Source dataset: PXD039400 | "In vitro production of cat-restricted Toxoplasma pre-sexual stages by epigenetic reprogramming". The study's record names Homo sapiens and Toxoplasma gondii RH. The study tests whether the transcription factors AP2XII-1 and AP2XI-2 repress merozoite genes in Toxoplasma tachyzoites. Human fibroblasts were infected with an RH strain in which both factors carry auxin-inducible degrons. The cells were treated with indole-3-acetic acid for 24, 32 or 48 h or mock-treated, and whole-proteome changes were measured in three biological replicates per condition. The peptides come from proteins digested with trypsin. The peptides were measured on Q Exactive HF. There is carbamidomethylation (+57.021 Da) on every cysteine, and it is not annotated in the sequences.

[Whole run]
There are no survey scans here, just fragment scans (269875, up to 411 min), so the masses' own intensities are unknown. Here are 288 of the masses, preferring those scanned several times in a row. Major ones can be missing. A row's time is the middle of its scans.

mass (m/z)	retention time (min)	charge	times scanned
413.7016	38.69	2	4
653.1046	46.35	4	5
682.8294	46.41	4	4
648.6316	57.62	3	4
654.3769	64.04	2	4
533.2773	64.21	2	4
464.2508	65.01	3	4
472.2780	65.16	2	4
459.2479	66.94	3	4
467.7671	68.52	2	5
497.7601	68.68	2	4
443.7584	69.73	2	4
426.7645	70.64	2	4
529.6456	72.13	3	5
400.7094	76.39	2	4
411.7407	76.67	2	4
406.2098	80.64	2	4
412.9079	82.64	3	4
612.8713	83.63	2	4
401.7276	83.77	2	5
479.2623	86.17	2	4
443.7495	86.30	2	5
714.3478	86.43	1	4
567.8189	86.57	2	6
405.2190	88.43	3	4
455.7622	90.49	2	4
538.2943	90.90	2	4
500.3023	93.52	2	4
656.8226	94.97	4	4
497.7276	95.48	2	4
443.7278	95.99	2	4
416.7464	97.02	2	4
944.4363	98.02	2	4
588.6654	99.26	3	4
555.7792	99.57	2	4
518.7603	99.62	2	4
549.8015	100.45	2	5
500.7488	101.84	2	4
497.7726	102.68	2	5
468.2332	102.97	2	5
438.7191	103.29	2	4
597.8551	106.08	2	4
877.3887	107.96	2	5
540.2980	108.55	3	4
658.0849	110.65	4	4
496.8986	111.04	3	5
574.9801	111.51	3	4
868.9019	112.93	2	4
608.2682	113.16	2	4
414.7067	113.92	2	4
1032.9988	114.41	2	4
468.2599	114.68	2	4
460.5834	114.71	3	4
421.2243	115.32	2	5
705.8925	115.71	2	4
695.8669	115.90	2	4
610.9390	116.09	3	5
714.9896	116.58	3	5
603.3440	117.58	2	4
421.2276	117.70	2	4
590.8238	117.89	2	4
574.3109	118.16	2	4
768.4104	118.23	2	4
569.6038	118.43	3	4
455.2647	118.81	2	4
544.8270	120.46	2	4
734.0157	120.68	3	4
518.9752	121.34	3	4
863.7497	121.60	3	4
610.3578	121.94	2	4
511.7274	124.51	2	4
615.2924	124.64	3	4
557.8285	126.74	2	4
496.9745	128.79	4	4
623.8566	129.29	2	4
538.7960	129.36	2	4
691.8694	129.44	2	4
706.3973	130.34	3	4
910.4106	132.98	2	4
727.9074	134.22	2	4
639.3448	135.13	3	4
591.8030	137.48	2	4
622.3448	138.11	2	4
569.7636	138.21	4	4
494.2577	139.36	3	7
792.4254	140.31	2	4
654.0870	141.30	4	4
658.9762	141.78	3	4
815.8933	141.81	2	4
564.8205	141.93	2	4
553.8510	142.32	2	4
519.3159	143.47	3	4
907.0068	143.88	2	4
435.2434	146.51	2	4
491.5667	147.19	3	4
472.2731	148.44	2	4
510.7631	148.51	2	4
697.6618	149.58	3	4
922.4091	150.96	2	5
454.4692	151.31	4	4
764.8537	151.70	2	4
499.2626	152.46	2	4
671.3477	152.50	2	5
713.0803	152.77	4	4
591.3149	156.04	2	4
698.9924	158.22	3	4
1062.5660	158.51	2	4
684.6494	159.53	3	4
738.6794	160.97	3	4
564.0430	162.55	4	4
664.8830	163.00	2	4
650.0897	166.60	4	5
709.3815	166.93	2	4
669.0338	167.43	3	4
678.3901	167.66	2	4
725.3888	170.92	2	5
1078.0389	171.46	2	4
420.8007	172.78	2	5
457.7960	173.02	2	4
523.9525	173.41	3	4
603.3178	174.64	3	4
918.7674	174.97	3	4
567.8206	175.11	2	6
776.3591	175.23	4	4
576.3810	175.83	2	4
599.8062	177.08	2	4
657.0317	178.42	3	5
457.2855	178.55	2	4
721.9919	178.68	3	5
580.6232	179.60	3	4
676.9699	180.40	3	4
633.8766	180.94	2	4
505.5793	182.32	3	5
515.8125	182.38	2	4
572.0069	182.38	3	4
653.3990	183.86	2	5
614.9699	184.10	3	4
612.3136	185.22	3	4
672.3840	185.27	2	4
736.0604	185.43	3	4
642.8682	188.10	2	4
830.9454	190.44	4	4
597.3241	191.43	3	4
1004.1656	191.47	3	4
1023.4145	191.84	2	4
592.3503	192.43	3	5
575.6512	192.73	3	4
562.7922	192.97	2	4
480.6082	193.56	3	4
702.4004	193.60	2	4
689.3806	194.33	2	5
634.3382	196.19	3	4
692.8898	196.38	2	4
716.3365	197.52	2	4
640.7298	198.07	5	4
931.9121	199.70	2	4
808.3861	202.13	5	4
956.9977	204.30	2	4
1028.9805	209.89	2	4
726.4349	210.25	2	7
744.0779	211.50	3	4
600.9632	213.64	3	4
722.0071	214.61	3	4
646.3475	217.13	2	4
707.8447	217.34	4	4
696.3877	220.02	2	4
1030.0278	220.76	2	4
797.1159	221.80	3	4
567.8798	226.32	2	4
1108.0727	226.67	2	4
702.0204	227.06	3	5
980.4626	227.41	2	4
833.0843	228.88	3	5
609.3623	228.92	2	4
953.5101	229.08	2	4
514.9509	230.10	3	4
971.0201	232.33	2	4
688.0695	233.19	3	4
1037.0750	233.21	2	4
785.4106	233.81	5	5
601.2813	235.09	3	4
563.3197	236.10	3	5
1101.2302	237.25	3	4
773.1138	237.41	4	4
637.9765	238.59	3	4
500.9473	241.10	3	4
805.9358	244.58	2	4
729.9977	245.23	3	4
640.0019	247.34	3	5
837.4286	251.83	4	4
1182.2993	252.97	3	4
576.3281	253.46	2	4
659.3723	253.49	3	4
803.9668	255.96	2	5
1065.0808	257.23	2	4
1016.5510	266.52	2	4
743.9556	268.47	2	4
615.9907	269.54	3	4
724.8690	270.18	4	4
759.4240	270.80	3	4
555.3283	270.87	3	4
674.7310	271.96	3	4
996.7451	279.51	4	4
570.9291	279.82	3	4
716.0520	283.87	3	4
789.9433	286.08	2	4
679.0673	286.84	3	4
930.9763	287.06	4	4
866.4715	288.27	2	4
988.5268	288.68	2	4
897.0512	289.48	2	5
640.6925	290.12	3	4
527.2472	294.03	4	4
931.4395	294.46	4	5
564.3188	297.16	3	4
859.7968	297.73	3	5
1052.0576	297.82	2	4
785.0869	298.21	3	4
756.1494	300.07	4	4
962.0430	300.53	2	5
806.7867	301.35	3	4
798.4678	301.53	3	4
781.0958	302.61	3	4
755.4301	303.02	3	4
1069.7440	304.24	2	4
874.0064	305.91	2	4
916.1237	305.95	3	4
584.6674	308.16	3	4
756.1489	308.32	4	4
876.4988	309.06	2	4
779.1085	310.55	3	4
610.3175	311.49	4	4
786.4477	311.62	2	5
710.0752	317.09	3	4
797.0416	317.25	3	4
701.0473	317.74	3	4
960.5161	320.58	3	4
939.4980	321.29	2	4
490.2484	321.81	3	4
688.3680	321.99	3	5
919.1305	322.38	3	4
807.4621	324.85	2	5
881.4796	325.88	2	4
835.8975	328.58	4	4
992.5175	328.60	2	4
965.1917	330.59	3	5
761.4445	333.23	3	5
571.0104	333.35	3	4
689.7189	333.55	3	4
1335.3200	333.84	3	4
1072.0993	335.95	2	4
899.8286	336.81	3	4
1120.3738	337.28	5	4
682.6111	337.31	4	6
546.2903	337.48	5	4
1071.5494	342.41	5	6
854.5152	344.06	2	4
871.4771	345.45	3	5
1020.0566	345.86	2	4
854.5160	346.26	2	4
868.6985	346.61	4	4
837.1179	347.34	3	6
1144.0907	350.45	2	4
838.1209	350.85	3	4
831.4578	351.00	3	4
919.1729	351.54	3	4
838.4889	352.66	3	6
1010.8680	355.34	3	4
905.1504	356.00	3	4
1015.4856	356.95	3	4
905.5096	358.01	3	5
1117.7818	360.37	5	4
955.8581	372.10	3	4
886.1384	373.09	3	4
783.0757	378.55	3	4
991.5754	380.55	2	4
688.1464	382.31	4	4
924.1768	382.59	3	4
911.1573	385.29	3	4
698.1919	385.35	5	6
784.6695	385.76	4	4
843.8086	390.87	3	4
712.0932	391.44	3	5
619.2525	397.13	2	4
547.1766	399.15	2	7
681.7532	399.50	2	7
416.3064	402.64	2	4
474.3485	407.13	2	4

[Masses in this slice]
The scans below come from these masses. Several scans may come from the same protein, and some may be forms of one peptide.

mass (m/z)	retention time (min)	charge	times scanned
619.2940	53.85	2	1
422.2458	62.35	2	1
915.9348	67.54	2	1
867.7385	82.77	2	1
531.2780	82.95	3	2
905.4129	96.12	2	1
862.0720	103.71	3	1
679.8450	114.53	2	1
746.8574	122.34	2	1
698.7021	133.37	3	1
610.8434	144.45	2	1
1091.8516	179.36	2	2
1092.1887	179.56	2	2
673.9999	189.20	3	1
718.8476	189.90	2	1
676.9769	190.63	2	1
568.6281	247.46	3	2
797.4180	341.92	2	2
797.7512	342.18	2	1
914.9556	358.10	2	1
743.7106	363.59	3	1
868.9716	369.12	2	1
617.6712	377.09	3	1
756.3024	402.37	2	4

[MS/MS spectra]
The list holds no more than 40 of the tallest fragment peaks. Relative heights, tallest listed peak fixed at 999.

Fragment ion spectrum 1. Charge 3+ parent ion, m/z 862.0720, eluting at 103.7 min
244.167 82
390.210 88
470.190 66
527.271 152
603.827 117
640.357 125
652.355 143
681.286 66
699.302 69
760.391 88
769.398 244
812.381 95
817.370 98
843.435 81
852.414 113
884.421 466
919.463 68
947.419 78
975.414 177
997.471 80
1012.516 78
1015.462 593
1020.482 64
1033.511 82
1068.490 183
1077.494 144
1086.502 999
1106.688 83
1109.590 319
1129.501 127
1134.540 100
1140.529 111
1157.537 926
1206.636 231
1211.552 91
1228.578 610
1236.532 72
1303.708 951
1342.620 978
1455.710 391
Ranking:
#1 LTESPNEETQLNAAAMDELHSQR	99%
Source protein: Abhydrolase domain-containing protein FAM108A (BN1205_063970, B9PLW3, Toxoplasma gondii)
Fragment ions: y9 = 1086.502, y12 = 1342.620, y10 = 1157.537, y11 = 1228.578, y8 = 1015.462, y7 = 884.421, y13 = 1455.710, y6 = 769.398, y9-H2O = 1068.490, y4 = 527.271, y19^2 = 1077.494, b10 = 1129.501, y5 = 640.357, y11-NH3 = 1211.552, y3 = 390.210, internal PNEE = 470.190

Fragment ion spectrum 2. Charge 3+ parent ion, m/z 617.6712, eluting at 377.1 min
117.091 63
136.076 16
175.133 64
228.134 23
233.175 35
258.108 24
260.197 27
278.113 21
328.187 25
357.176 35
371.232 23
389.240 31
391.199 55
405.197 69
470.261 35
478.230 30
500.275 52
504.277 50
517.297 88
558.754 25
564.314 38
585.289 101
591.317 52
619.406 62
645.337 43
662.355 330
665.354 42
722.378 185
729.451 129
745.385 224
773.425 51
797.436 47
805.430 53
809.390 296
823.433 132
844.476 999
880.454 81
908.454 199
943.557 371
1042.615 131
Ranking:
#1 DKSFLAM[+15.9949]VVDIVQELK	99%
Source protein: Pyridoxal kinase (PDXK, O00764, Homo sapiens)
Fragment ions: y7 = 844.476, b6 = 662.355, b7 = 809.390, b7-CH4SO = 745.385, b8 = 908.454, y9 = 1042.615, y6 = 729.451, y4 = 517.297, a8 = 880.454, b7^2 = 405.197, y4-NH3 = 500.275, b5 = 591.317, internal VQE = 357.176, internal IVQE = 470.261, y3 = 389.240, b4 = 478.230, y2 = 260.197, internal VDI = 328.187, internal QE = 258.108, internal VQ = 228.134, y3-H2O = 371.232
Another precursor seems to contribute: GGYLILLDALTGTELFR [z=3] - b3 = 278.113, b4 = 391.199, y4 = 564.314, y7 = 823.433

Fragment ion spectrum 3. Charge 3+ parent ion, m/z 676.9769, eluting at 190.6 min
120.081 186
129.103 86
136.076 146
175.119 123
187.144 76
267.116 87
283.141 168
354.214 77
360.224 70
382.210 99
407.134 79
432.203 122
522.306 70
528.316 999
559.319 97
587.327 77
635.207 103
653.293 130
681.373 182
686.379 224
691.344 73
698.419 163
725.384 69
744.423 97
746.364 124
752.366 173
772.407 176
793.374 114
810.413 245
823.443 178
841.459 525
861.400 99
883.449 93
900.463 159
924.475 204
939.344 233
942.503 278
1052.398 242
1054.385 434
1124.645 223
Ranking: no reliable match

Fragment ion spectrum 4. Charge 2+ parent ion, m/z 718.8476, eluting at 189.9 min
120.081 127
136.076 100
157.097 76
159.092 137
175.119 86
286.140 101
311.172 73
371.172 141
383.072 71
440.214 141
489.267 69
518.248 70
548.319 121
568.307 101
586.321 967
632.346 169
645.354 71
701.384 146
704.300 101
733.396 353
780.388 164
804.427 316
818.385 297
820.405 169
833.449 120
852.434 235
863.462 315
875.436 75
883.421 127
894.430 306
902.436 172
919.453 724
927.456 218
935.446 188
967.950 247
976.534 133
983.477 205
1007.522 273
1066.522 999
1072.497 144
Ranking:
#1 SPWFDAFPNVEK	99%
Source protein: Abhydrolase domain-containing protein FAM108A (BN1205_063970, B9PLW3, Toxoplasma gondii)
Fragment ions: y9 = 1066.522, y5 = 586.321, y8 = 919.453, y6 = 733.396, y7 = 804.427, b3 = 371.172, internal PNVE = 440.214, imm. W = 159.092, imm. F = 120.081, y5-H2O = 568.307, b6 = 704.300, a2 = 157.097, internal PNV = 311.172, y4 = 489.267

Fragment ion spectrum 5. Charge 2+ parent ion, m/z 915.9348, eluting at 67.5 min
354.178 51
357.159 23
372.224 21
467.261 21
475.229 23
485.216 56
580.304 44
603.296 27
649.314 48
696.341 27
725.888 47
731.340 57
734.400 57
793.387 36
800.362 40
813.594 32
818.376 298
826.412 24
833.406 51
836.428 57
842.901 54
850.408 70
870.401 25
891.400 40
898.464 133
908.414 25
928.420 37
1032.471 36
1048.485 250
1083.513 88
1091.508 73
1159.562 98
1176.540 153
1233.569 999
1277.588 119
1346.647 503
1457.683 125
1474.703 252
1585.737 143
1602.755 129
Ranking:
#1 MPQQLGQMVSQQNEGR	99%
Source protein: Hrf1 family protein (BN1205_015730, B9PH33, Toxoplasma gondii)
Fragment ions: y11 = 1233.569, y12 = 1346.647, y7 = 818.376, y13 = 1474.703, y9 = 1048.485, y10 = 1176.540, y14-NH3 = 1585.737, y14 = 1602.755, y13-NH3 = 1457.683, y15^2 = 850.408, y6 = 731.340, b4 = 485.216, internal PQQ = 354.178, y7-H2O = 800.362, b3 = 357.159, y4 = 475.229, internal PQQL = 467.261

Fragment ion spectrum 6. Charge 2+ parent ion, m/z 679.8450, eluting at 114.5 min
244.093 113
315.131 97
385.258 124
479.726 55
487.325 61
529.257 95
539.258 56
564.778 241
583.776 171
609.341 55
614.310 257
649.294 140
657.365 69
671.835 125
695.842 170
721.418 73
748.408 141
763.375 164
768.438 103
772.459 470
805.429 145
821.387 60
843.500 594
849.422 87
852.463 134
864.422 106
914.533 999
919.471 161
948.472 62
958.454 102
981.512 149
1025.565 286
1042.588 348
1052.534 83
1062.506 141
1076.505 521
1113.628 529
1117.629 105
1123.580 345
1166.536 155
Ranking:
#1 YAAAEMLYAVQK as its M+1 isotope	90%
Source protein: Rhoptry kinase family protein ROP33 (TGVEG_201130, V4ZG77, Toxoplasma gondii)
Fragment ions: y10 = 1123.580, y8 = 981.512, y7 = 852.463, y9 = 1052.534, y6 = 721.418

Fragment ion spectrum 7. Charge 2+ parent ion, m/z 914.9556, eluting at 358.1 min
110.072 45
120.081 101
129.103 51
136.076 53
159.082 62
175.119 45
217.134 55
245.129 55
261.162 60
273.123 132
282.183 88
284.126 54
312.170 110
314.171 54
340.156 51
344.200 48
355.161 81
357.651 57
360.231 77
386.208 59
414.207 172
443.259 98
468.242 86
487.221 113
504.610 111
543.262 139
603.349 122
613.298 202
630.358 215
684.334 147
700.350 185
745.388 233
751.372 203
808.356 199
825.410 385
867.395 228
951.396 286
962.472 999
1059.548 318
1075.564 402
Ranking: unidentified

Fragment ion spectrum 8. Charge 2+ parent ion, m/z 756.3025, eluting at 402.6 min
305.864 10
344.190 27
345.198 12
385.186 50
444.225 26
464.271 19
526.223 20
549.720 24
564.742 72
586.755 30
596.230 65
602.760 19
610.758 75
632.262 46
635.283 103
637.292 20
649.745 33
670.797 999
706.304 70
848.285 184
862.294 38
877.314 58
Ranking:
#1 DWEEEGEDAFER	60%
#2 something unlisted	40%
Source protein: T-complex protein 10 C-terminus protein (BN1205_075750, A0A0F7V330, Toxoplasma gondii), if the peptide is right
Fragment ions: y5 = 637.292

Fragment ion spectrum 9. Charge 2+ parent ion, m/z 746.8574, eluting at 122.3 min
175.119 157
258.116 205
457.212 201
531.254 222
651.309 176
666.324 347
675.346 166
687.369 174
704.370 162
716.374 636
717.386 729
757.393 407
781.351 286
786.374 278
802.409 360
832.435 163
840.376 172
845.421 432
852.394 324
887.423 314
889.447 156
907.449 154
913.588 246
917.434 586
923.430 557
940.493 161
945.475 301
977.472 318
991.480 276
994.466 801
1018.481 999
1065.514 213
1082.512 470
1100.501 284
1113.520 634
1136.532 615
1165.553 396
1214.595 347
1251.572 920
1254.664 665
Ranking:
#1 LQDAAAAADADWFK	99%
Source protein: Abhydrolase domain-containing protein FAM108A (BN1205_063970, B9PLW3, Toxoplasma gondii)
Fragment ions: y12 = 1251.572, y9 = 994.466, y11 = 1136.532, y8 = 923.430, y5 = 666.324, y7 = 852.394, y6 = 781.351, y10 = 1065.514

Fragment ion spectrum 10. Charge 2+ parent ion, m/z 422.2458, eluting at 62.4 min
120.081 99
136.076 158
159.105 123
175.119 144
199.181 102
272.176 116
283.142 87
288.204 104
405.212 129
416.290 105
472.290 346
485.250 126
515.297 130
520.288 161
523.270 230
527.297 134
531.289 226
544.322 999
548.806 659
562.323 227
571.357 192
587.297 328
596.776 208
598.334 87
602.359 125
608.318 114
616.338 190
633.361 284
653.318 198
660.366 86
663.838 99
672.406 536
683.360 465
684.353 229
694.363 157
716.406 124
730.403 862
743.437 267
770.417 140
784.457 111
Ranking:
#1 LWQAIGR	60%
#2 something unlisted	40%
Source protein: Uncharacterized protein (BN1205_035620, A0A0F7UUL9, Toxoplasma gondii), if the peptide is right
Fragment ions: y5 = 544.322, y6 = 730.403, y1 = 175.119, y5-NH3 = 527.297, a2 = 272.176

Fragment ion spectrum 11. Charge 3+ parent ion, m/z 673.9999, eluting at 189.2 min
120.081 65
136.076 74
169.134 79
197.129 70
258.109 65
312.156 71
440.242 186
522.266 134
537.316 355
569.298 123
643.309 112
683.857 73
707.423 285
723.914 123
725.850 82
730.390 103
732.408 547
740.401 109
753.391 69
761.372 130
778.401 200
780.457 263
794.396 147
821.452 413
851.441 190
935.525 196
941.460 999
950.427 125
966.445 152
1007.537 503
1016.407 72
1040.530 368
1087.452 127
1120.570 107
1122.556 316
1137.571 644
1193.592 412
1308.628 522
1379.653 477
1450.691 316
Compared with scan 9, this peptide measures about 527.28 Da heavier. Shifted by that mass: that scan's y5 to 1193.592 (y9 here), y6 to 1308.628 (y10 here), y7 to 1379.653 (y11 here), y8 to 1450.691 (y12 here).
Ranking:
#1 LQDAAAAADADWFKELER	90%
Source protein: Abhydrolase domain-containing protein FAM108A (BN1205_063970, B9PLW3, Toxoplasma gondii)
Fragment ions: y10 = 1308.628, y7 = 1007.537, y11 = 1379.653, y6 = 821.452, y9 = 1193.592, y12 = 1450.691, y8 = 1122.556, y13^2 = 761.372, y12^2 = 725.850, imm. F = 120.081, internal DAA = 258.109

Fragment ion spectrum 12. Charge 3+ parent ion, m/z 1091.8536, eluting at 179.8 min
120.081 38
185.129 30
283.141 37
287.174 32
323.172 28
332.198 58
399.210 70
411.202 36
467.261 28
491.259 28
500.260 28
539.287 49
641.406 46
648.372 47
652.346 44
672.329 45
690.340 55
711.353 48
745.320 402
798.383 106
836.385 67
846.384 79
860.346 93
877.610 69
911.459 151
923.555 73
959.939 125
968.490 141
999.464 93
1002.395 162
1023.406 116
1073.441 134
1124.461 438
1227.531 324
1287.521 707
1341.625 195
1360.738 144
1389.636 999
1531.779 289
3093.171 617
Ranking:
#1 LAFYPPQPAGYSIGPQGQLYTYDGSSDSHR as its M+1 isotope	90%
Source protein: Abhydrolase domain-containing protein FAM108A (BN1205_063970, B9PLW3, Toxoplasma gondii)
Fragment ions: y26^2 = 1389.636, y11 = 1287.521, y10 = 1124.461, y7 = 745.320, b9-NH3 = 968.490, y9 = 1023.406, y8 = 860.346, y3 = 399.210, b3 = 332.198, imm. F = 120.081, internal GPQ = 283.141, b2 = 185.129, internal PPQPA = 491.259, internal PPQ = 323.172

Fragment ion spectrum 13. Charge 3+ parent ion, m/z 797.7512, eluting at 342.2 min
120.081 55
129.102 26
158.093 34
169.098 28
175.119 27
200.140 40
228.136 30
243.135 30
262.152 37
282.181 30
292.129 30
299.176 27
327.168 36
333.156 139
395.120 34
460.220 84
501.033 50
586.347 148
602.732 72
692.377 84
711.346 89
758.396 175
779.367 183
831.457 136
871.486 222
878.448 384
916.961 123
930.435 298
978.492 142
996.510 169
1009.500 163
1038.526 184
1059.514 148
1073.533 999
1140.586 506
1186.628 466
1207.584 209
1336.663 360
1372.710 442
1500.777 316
Ranking:
#1 NAFILPAYGAWISDLGDWKPR as its M+1 isotope	90%
Source protein: Rhoptry kinase family protein ROP33 (TGVEG_201130, V4ZG77, Toxoplasma gondii)
Fragment ions: y9 = 1073.533, y10 = 1186.628, y11 = 1372.710, y13 = 1500.777, y7 = 871.486, y6 = 758.396, y4 = 586.347, b3 = 333.156, internal PAYGA = 460.220, imm. F = 120.081, a2 = 158.093, internal LPA = 282.181, internal AYG = 292.129, internal PA = 169.098, y1 = 175.119

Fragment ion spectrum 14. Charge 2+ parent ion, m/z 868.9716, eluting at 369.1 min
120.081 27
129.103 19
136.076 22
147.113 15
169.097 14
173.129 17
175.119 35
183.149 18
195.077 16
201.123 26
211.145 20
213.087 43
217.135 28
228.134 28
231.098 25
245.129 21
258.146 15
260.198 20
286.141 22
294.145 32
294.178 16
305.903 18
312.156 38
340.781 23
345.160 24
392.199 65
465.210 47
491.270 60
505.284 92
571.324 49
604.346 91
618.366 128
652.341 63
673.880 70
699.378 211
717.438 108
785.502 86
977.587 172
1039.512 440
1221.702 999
Ranking:
#1 ETVGEPFFLLLCAIK	99%
Source protein: Plexin-D1 (PLXND1, Q9Y4D7, Homo sapiens)
Fragment ions: y10 = 1221.702, y8 = 977.587, internal PFFLL = 618.366, y6 = 717.438, internal PFFL = 505.284, y5 = 604.346, internal PFF = 392.199, y4 = 491.270, b2-H2O = 213.087, b3-H2O = 312.156, internal PF-CO = 217.135, imm. F = 120.081, internal TV = 201.123, b2 = 231.098, internal LCA = 345.160, internal VGE = 286.141, internal PF = 245.129, y2 = 260.198, y1-H2O = 129.103, internal TV-CO = 173.129, y1 = 147.113, internal TVG = 258.146

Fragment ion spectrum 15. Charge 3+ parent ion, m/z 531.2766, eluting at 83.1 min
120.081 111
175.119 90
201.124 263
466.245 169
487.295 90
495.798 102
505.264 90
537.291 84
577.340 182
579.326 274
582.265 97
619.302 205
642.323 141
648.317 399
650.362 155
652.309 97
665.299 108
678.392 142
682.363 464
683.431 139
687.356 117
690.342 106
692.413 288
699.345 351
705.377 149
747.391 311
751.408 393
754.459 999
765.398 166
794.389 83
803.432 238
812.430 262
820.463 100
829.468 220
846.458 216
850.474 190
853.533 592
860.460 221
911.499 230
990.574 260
Ranking:
#1 DIGGDGSHVALNALPR	90%
Source protein: Hrf1 family protein (BN1205_015730, B9PH33, Toxoplasma gondii)
Fragment ions: y7 = 754.459, y8 = 853.533, y14^2 = 682.363, a2 = 201.124, y9 = 990.574, y6 = 683.431, y9^2 = 495.798, b14-NH3^2 = 652.309, y1 = 175.119

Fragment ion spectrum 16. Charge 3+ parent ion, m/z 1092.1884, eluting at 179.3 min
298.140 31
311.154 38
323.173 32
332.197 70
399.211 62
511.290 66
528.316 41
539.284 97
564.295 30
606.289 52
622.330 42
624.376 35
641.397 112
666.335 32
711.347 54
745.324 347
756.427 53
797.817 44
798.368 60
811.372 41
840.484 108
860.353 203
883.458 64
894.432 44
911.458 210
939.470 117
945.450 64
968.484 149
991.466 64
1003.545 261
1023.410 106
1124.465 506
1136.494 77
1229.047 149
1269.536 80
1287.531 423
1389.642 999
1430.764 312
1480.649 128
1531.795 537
Ranking:
#1 LAFYPPQPAGYSIGPQGQLYTYDGSSDSHR as its M+2 isotope	90%
Source protein: Abhydrolase domain-containing protein FAM108A (BN1205_063970, B9PLW3, Toxoplasma gondii)
Fragment ions: y26^2 = 1389.642, y10 = 1124.465, y11 = 1287.531, y7 = 745.324, y8 = 860.353, b9-NH3 = 968.484, y9 = 1023.410, b3 = 332.197, y3 = 399.211, internal PPQ = 323.173

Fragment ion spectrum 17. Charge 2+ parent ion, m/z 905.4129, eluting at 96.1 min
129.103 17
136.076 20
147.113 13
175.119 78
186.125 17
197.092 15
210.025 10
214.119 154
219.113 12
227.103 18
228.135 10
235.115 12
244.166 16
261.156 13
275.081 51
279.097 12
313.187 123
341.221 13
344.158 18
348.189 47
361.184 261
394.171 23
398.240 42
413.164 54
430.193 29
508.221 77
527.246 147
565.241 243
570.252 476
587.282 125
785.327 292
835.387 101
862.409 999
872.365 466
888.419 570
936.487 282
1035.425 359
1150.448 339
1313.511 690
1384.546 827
Ranking:
#1 VNVLAYDYSGYGCSGGK	99%
Source protein: Abhydrolase domain-containing protein FAM108A (BN1205_063970, B9PLW3, Toxoplasma gondii)
Fragment ions: y13 = 1384.546, y12 = 1313.511, y9 = 872.365, y10 = 1035.425, y11 = 1150.448, y8 = 785.327, y6 = 565.241, b2 = 214.119, b3 = 313.187, y5 = 508.221, y4 = 348.189, internal NVLA = 398.240, imm. Y = 136.076, y1-H2O = 129.103, a2 = 186.125, b2-NH3 = 197.092, y1 = 147.113, y3 = 261.156, internal YD = 279.097

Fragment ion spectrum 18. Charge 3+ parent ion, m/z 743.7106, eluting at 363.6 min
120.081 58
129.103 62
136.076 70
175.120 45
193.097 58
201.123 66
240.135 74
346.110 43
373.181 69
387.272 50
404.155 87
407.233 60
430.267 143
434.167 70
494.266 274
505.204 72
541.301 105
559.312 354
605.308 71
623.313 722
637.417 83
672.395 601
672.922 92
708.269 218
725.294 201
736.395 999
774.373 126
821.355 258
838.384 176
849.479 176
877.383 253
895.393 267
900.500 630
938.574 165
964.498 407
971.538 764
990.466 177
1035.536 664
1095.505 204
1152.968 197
Ranking:
#1 GYTNW[+31.9898]AIGLSVADLIESM[+15.9949]LK	80%
#2 something unlisted	20%
Source protein: L-lactate dehydrogenase B chain (LDHB, P07195, Homo sapiens), if the peptide is right
Fragment ions: y6 = 736.395, y9-CH4SO = 971.538, y5 = 623.313, y9 = 1035.536, y6-CH4SO = 672.395, y8 = 964.498, y5-CH4SO = 559.312, y4 = 494.266, b8 = 895.393, b7-NH3 = 821.355, b8-H2O = 877.383, b6-NH3 = 708.269, b10 = 1095.505, b6 = 725.294, b9-H2O = 990.466, y7 = 849.479, b7 = 838.384, y4-CH4SO = 430.267, internal NW[+31.9898]A = 404.155, internal TNW[+31.9898]A = 505.204, y5-H2O = 605.308, imm. Y = 136.076, internal TNW[+31.9898] = 434.167, internal LS = 201.123, y1-H2O = 129.103, y3 = 407.233, a2 = 193.097

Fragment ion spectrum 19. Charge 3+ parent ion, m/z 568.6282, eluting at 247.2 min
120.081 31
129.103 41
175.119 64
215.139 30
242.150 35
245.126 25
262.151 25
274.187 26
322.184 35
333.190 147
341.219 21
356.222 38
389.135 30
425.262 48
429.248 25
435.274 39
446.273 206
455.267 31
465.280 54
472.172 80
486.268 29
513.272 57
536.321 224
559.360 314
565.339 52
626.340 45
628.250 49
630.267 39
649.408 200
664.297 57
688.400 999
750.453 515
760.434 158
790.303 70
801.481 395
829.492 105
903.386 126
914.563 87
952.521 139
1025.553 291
Ranking:
#1 GVGTDEACLIEILASR	99%
Source protein: Annexin A11 (ANXA11, P50995, Homo sapiens)
Fragment ions: y6 = 688.400, y7 = 801.481, y5 = 559.360, y4 = 446.273, y3 = 333.190, b9 = 903.386, y8 = 914.563, b8 = 790.303, y1 = 175.119, a2 = 129.103, b7 = 630.267, internal LIE = 356.222, y2-NH3 = 245.126, y4-NH3 = 429.248, y2 = 262.151

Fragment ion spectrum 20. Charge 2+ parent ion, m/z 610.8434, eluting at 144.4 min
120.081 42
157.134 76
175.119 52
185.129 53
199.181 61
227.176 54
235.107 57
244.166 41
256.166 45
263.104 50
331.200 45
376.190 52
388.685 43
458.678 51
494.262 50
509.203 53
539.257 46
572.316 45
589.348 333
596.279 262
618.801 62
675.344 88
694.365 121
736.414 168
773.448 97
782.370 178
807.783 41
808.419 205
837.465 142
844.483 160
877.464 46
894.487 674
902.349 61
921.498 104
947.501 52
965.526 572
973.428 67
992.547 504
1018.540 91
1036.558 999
Ranking:
#1 AIAAGTFPAFVR	99%
Source protein: Queuine trna-ribosyltransferase domain-containing protein (TGVEG_316100, A0A125YU51, Toxoplasma gondii)
Fragment ions: y10 = 1036.558, y8 = 894.487, y9 = 965.526, y5 = 589.348, y6 = 736.414, y7 = 837.465, a2 = 157.134, b2 = 185.129, y1 = 175.119, b10 = 947.501, y8-NH3 = 877.464, b3 = 256.166, y5-NH3 = 572.316, imm. F = 120.081
Another precursor seems to contribute: LLALNSLYSPK [z=2] - b2 = 227.176, y2 = 244.166, y3 = 331.200, y4 = 494.262, y7 = 808.419, y9 = 992.547

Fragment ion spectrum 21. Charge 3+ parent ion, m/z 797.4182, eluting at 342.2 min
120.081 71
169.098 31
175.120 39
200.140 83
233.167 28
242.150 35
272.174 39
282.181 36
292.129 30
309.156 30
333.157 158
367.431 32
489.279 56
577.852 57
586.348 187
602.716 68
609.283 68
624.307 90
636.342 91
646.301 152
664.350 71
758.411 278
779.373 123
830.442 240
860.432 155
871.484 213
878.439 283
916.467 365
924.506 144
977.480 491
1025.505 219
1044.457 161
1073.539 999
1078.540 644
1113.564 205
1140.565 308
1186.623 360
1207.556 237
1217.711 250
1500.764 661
Ranking:
#1 NAFILPAYGAWISDLGDWKPR	90%
Source protein: Rhoptry kinase family protein ROP33 (TGVEG_201130, V4ZG77, Toxoplasma gondii)
Fragment ions: y9 = 1073.539, y13 = 1500.764, y16^2 = 916.467, y10 = 1186.623, y7 = 871.484, y4 = 586.348, b3 = 333.157, internal PAYGAW = 646.301, imm. F = 120.081, y1 = 175.120, y2 = 272.174, internal LPA = 282.181, internal AYG = 292.129

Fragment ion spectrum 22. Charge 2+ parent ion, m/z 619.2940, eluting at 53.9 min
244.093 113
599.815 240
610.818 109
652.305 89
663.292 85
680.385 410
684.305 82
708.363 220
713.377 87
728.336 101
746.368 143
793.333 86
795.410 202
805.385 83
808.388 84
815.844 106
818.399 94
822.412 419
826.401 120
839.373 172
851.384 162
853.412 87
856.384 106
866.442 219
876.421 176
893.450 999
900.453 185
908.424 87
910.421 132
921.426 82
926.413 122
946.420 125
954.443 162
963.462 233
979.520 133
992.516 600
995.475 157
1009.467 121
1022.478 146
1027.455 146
Ranking:
#1 VEM[+15.9949]SSGDLDLR	50%
#2 GSAFEAVGEEGGK	10%
#3 something unlisted	40%
Source protein: Cytosolic phospholipase A2 zeta (PLA2G4F, Q68DD2, Homo sapiens), if the peptide is right
Fragment ions for the first candidate: y9 = 1009.467
Another precursor seems to contribute: DQVANSAFVER [z=2] - b2 = 244.093, y6 = 708.363, y7 = 822.412, y8 = 893.450, y9 = 992.516

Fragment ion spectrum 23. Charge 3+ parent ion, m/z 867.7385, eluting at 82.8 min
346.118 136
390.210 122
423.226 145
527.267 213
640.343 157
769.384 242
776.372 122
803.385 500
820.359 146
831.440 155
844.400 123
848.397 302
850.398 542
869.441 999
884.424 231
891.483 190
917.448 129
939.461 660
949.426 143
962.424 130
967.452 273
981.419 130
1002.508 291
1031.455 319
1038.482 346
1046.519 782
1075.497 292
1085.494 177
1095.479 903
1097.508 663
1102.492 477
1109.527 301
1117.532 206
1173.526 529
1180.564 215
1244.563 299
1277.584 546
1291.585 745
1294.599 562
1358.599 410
Ranking:
#1 LTESPNEETQLNAAAM[+15.9949]DELHSQR as its M+1 isotope	99%
Source protein: Abhydrolase domain-containing protein FAM108A (BN1205_063970, B9PLW3, Toxoplasma gondii)
Fragment ions: y10 = 1173.526, y9 = 1102.492, y12 = 1358.599, y8 = 1031.455, y10-CH4SO = 1109.527, y11 = 1244.563, y8-CH4SO = 967.452, y6 = 769.384, y7 = 884.424, y11-CH4SO = 1180.564, y4 = 527.267, y19^2 = 1085.494, y5 = 640.343, y3 = 390.210

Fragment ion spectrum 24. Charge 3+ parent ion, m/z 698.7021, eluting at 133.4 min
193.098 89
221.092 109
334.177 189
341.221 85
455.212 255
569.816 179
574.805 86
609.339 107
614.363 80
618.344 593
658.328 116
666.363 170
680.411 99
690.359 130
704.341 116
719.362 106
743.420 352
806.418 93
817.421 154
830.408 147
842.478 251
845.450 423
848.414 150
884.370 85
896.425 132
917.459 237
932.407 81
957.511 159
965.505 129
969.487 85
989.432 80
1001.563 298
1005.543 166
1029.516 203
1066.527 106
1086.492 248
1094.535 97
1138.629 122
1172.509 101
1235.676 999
Ranking:
#1 GYLAPEIDPHDQVILNTAK	90%
Source protein: Rhoptry kinase family protein ROP33 (TGVEG_201130, V4ZG77, Toxoplasma gondii)
Fragment ions: y11 = 1235.676, y11^2 = 618.344, y15^2 = 845.450, y9 = 1001.563, internal PEID = 455.212, b3 = 334.177, y10^2 = 569.816, internal PHDQVI = 690.359, y10 = 1138.629, b2 = 221.092, y11-H2O^2 = 609.339, a2 = 193.098, internal QVI = 341.221

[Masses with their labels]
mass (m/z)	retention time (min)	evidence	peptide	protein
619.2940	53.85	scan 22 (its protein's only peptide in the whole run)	VEM[+15.9949]SSGDLDLR (uncertain)	PLA2G4F, if the peptide is right (rests on one peptide)
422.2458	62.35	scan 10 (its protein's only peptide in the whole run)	LWQAIGR (uncertain)	Uncharacterized protein (A0A0F7UUL9), if the peptide is right (rests on one peptide)
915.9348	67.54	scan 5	MPQQLGQMVSQQNEGR	Hrf1 family protein (B9PH33)
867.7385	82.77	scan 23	LTESPNEETQLNAAAM[+15.9949]DELHSQR as its M+1 isotope	Abhydrolase domain-containing protein FAM108A (B9PLW3)
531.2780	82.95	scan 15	DIGGDGSHVALNALPR	Hrf1 family protein (B9PH33)
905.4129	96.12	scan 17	VNVLAYDYSGYGCSGGK	Abhydrolase domain-containing protein FAM108A (B9PLW3)
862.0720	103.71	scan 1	LTESPNEETQLNAAAMDELHSQR	Abhydrolase domain-containing protein FAM108A (B9PLW3)
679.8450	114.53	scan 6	YAAAEMLYAVQK as its M+1 isotope	Rhoptry kinase family protein ROP33 (V4ZG77)
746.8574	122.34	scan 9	LQDAAAAADADWFK	Abhydrolase domain-containing protein FAM108A (B9PLW3)
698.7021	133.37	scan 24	GYLAPEIDPHDQVILNTAK	Rhoptry kinase family protein ROP33 (V4ZG77)
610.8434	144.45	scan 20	AIAAGTFPAFVR	Queuine trna-ribosyltransferase domain-containing protein (A0A125YU51)
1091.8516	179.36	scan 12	LAFYPPQPAGYSIGPQGQLYTYDGSSDSHR as its M+1 isotope	Abhydrolase domain-containing protein FAM108A (B9PLW3)
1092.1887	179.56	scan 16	LAFYPPQPAGYSIGPQGQLYTYDGSSDSHR as its M+2 isotope	Abhydrolase domain-containing protein FAM108A (B9PLW3)
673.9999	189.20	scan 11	LQDAAAAADADWFKELER	Abhydrolase domain-containing protein FAM108A (B9PLW3)
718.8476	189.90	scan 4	SPWFDAFPNVEK	Abhydrolase domain-containing protein FAM108A (B9PLW3)
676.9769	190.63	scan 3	unassigned	-
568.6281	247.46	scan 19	GVGTDEACLIEILASR	ANXA11
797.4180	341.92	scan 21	NAFILPAYGAWISDLGDWKPR	Rhoptry kinase family protein ROP33 (V4ZG77)
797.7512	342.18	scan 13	NAFILPAYGAWISDLGDWKPR as its M+1 isotope	Rhoptry kinase family protein ROP33 (V4ZG77)
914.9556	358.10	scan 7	unassigned	-
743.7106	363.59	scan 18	GYTNW[+31.9898]AIGLSVADLIESM[+15.9949]LK (uncertain)	LDHB, if the peptide is right
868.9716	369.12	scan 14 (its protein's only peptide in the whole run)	ETVGEPFFLLLCAIK	PLXND1 (rests on one peptide)
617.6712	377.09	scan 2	DKSFLAM[+15.9949]VVDIVQELK	PDXK
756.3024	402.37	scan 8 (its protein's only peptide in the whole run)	DWEEEGEDAFER (uncertain)	T-complex protein 10 C-terminus protein (A0A0F7V330), if the peptide is right (rests on one peptide)

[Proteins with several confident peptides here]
- Scans 1, 4, 9, 11, 12, 16, 17 and 23: 6 peptides of Abhydrolase domain-containing protein FAM108A (BN1205_063970, B9PLW3, Toxoplasma gondii). These scans cover residues 37-66, 227-243, 318-329, 357-374 and 387-409 of its 452 residues.
- Scans 5 and 15: 2 peptides of Hrf1 family protein (BN1205_015730, B9PH33, Toxoplasma gondii). These scans cover residues 115-130 and 219-234 of its 474 residues.
- Scans 6, 13, 21 and 24: 3 peptides of Rhoptry kinase family protein ROP33 (TGVEG_201130, V4ZG77, Toxoplasma gondii). These scans cover residues 523-543, 585-596 and 646-664 of its 746 residues.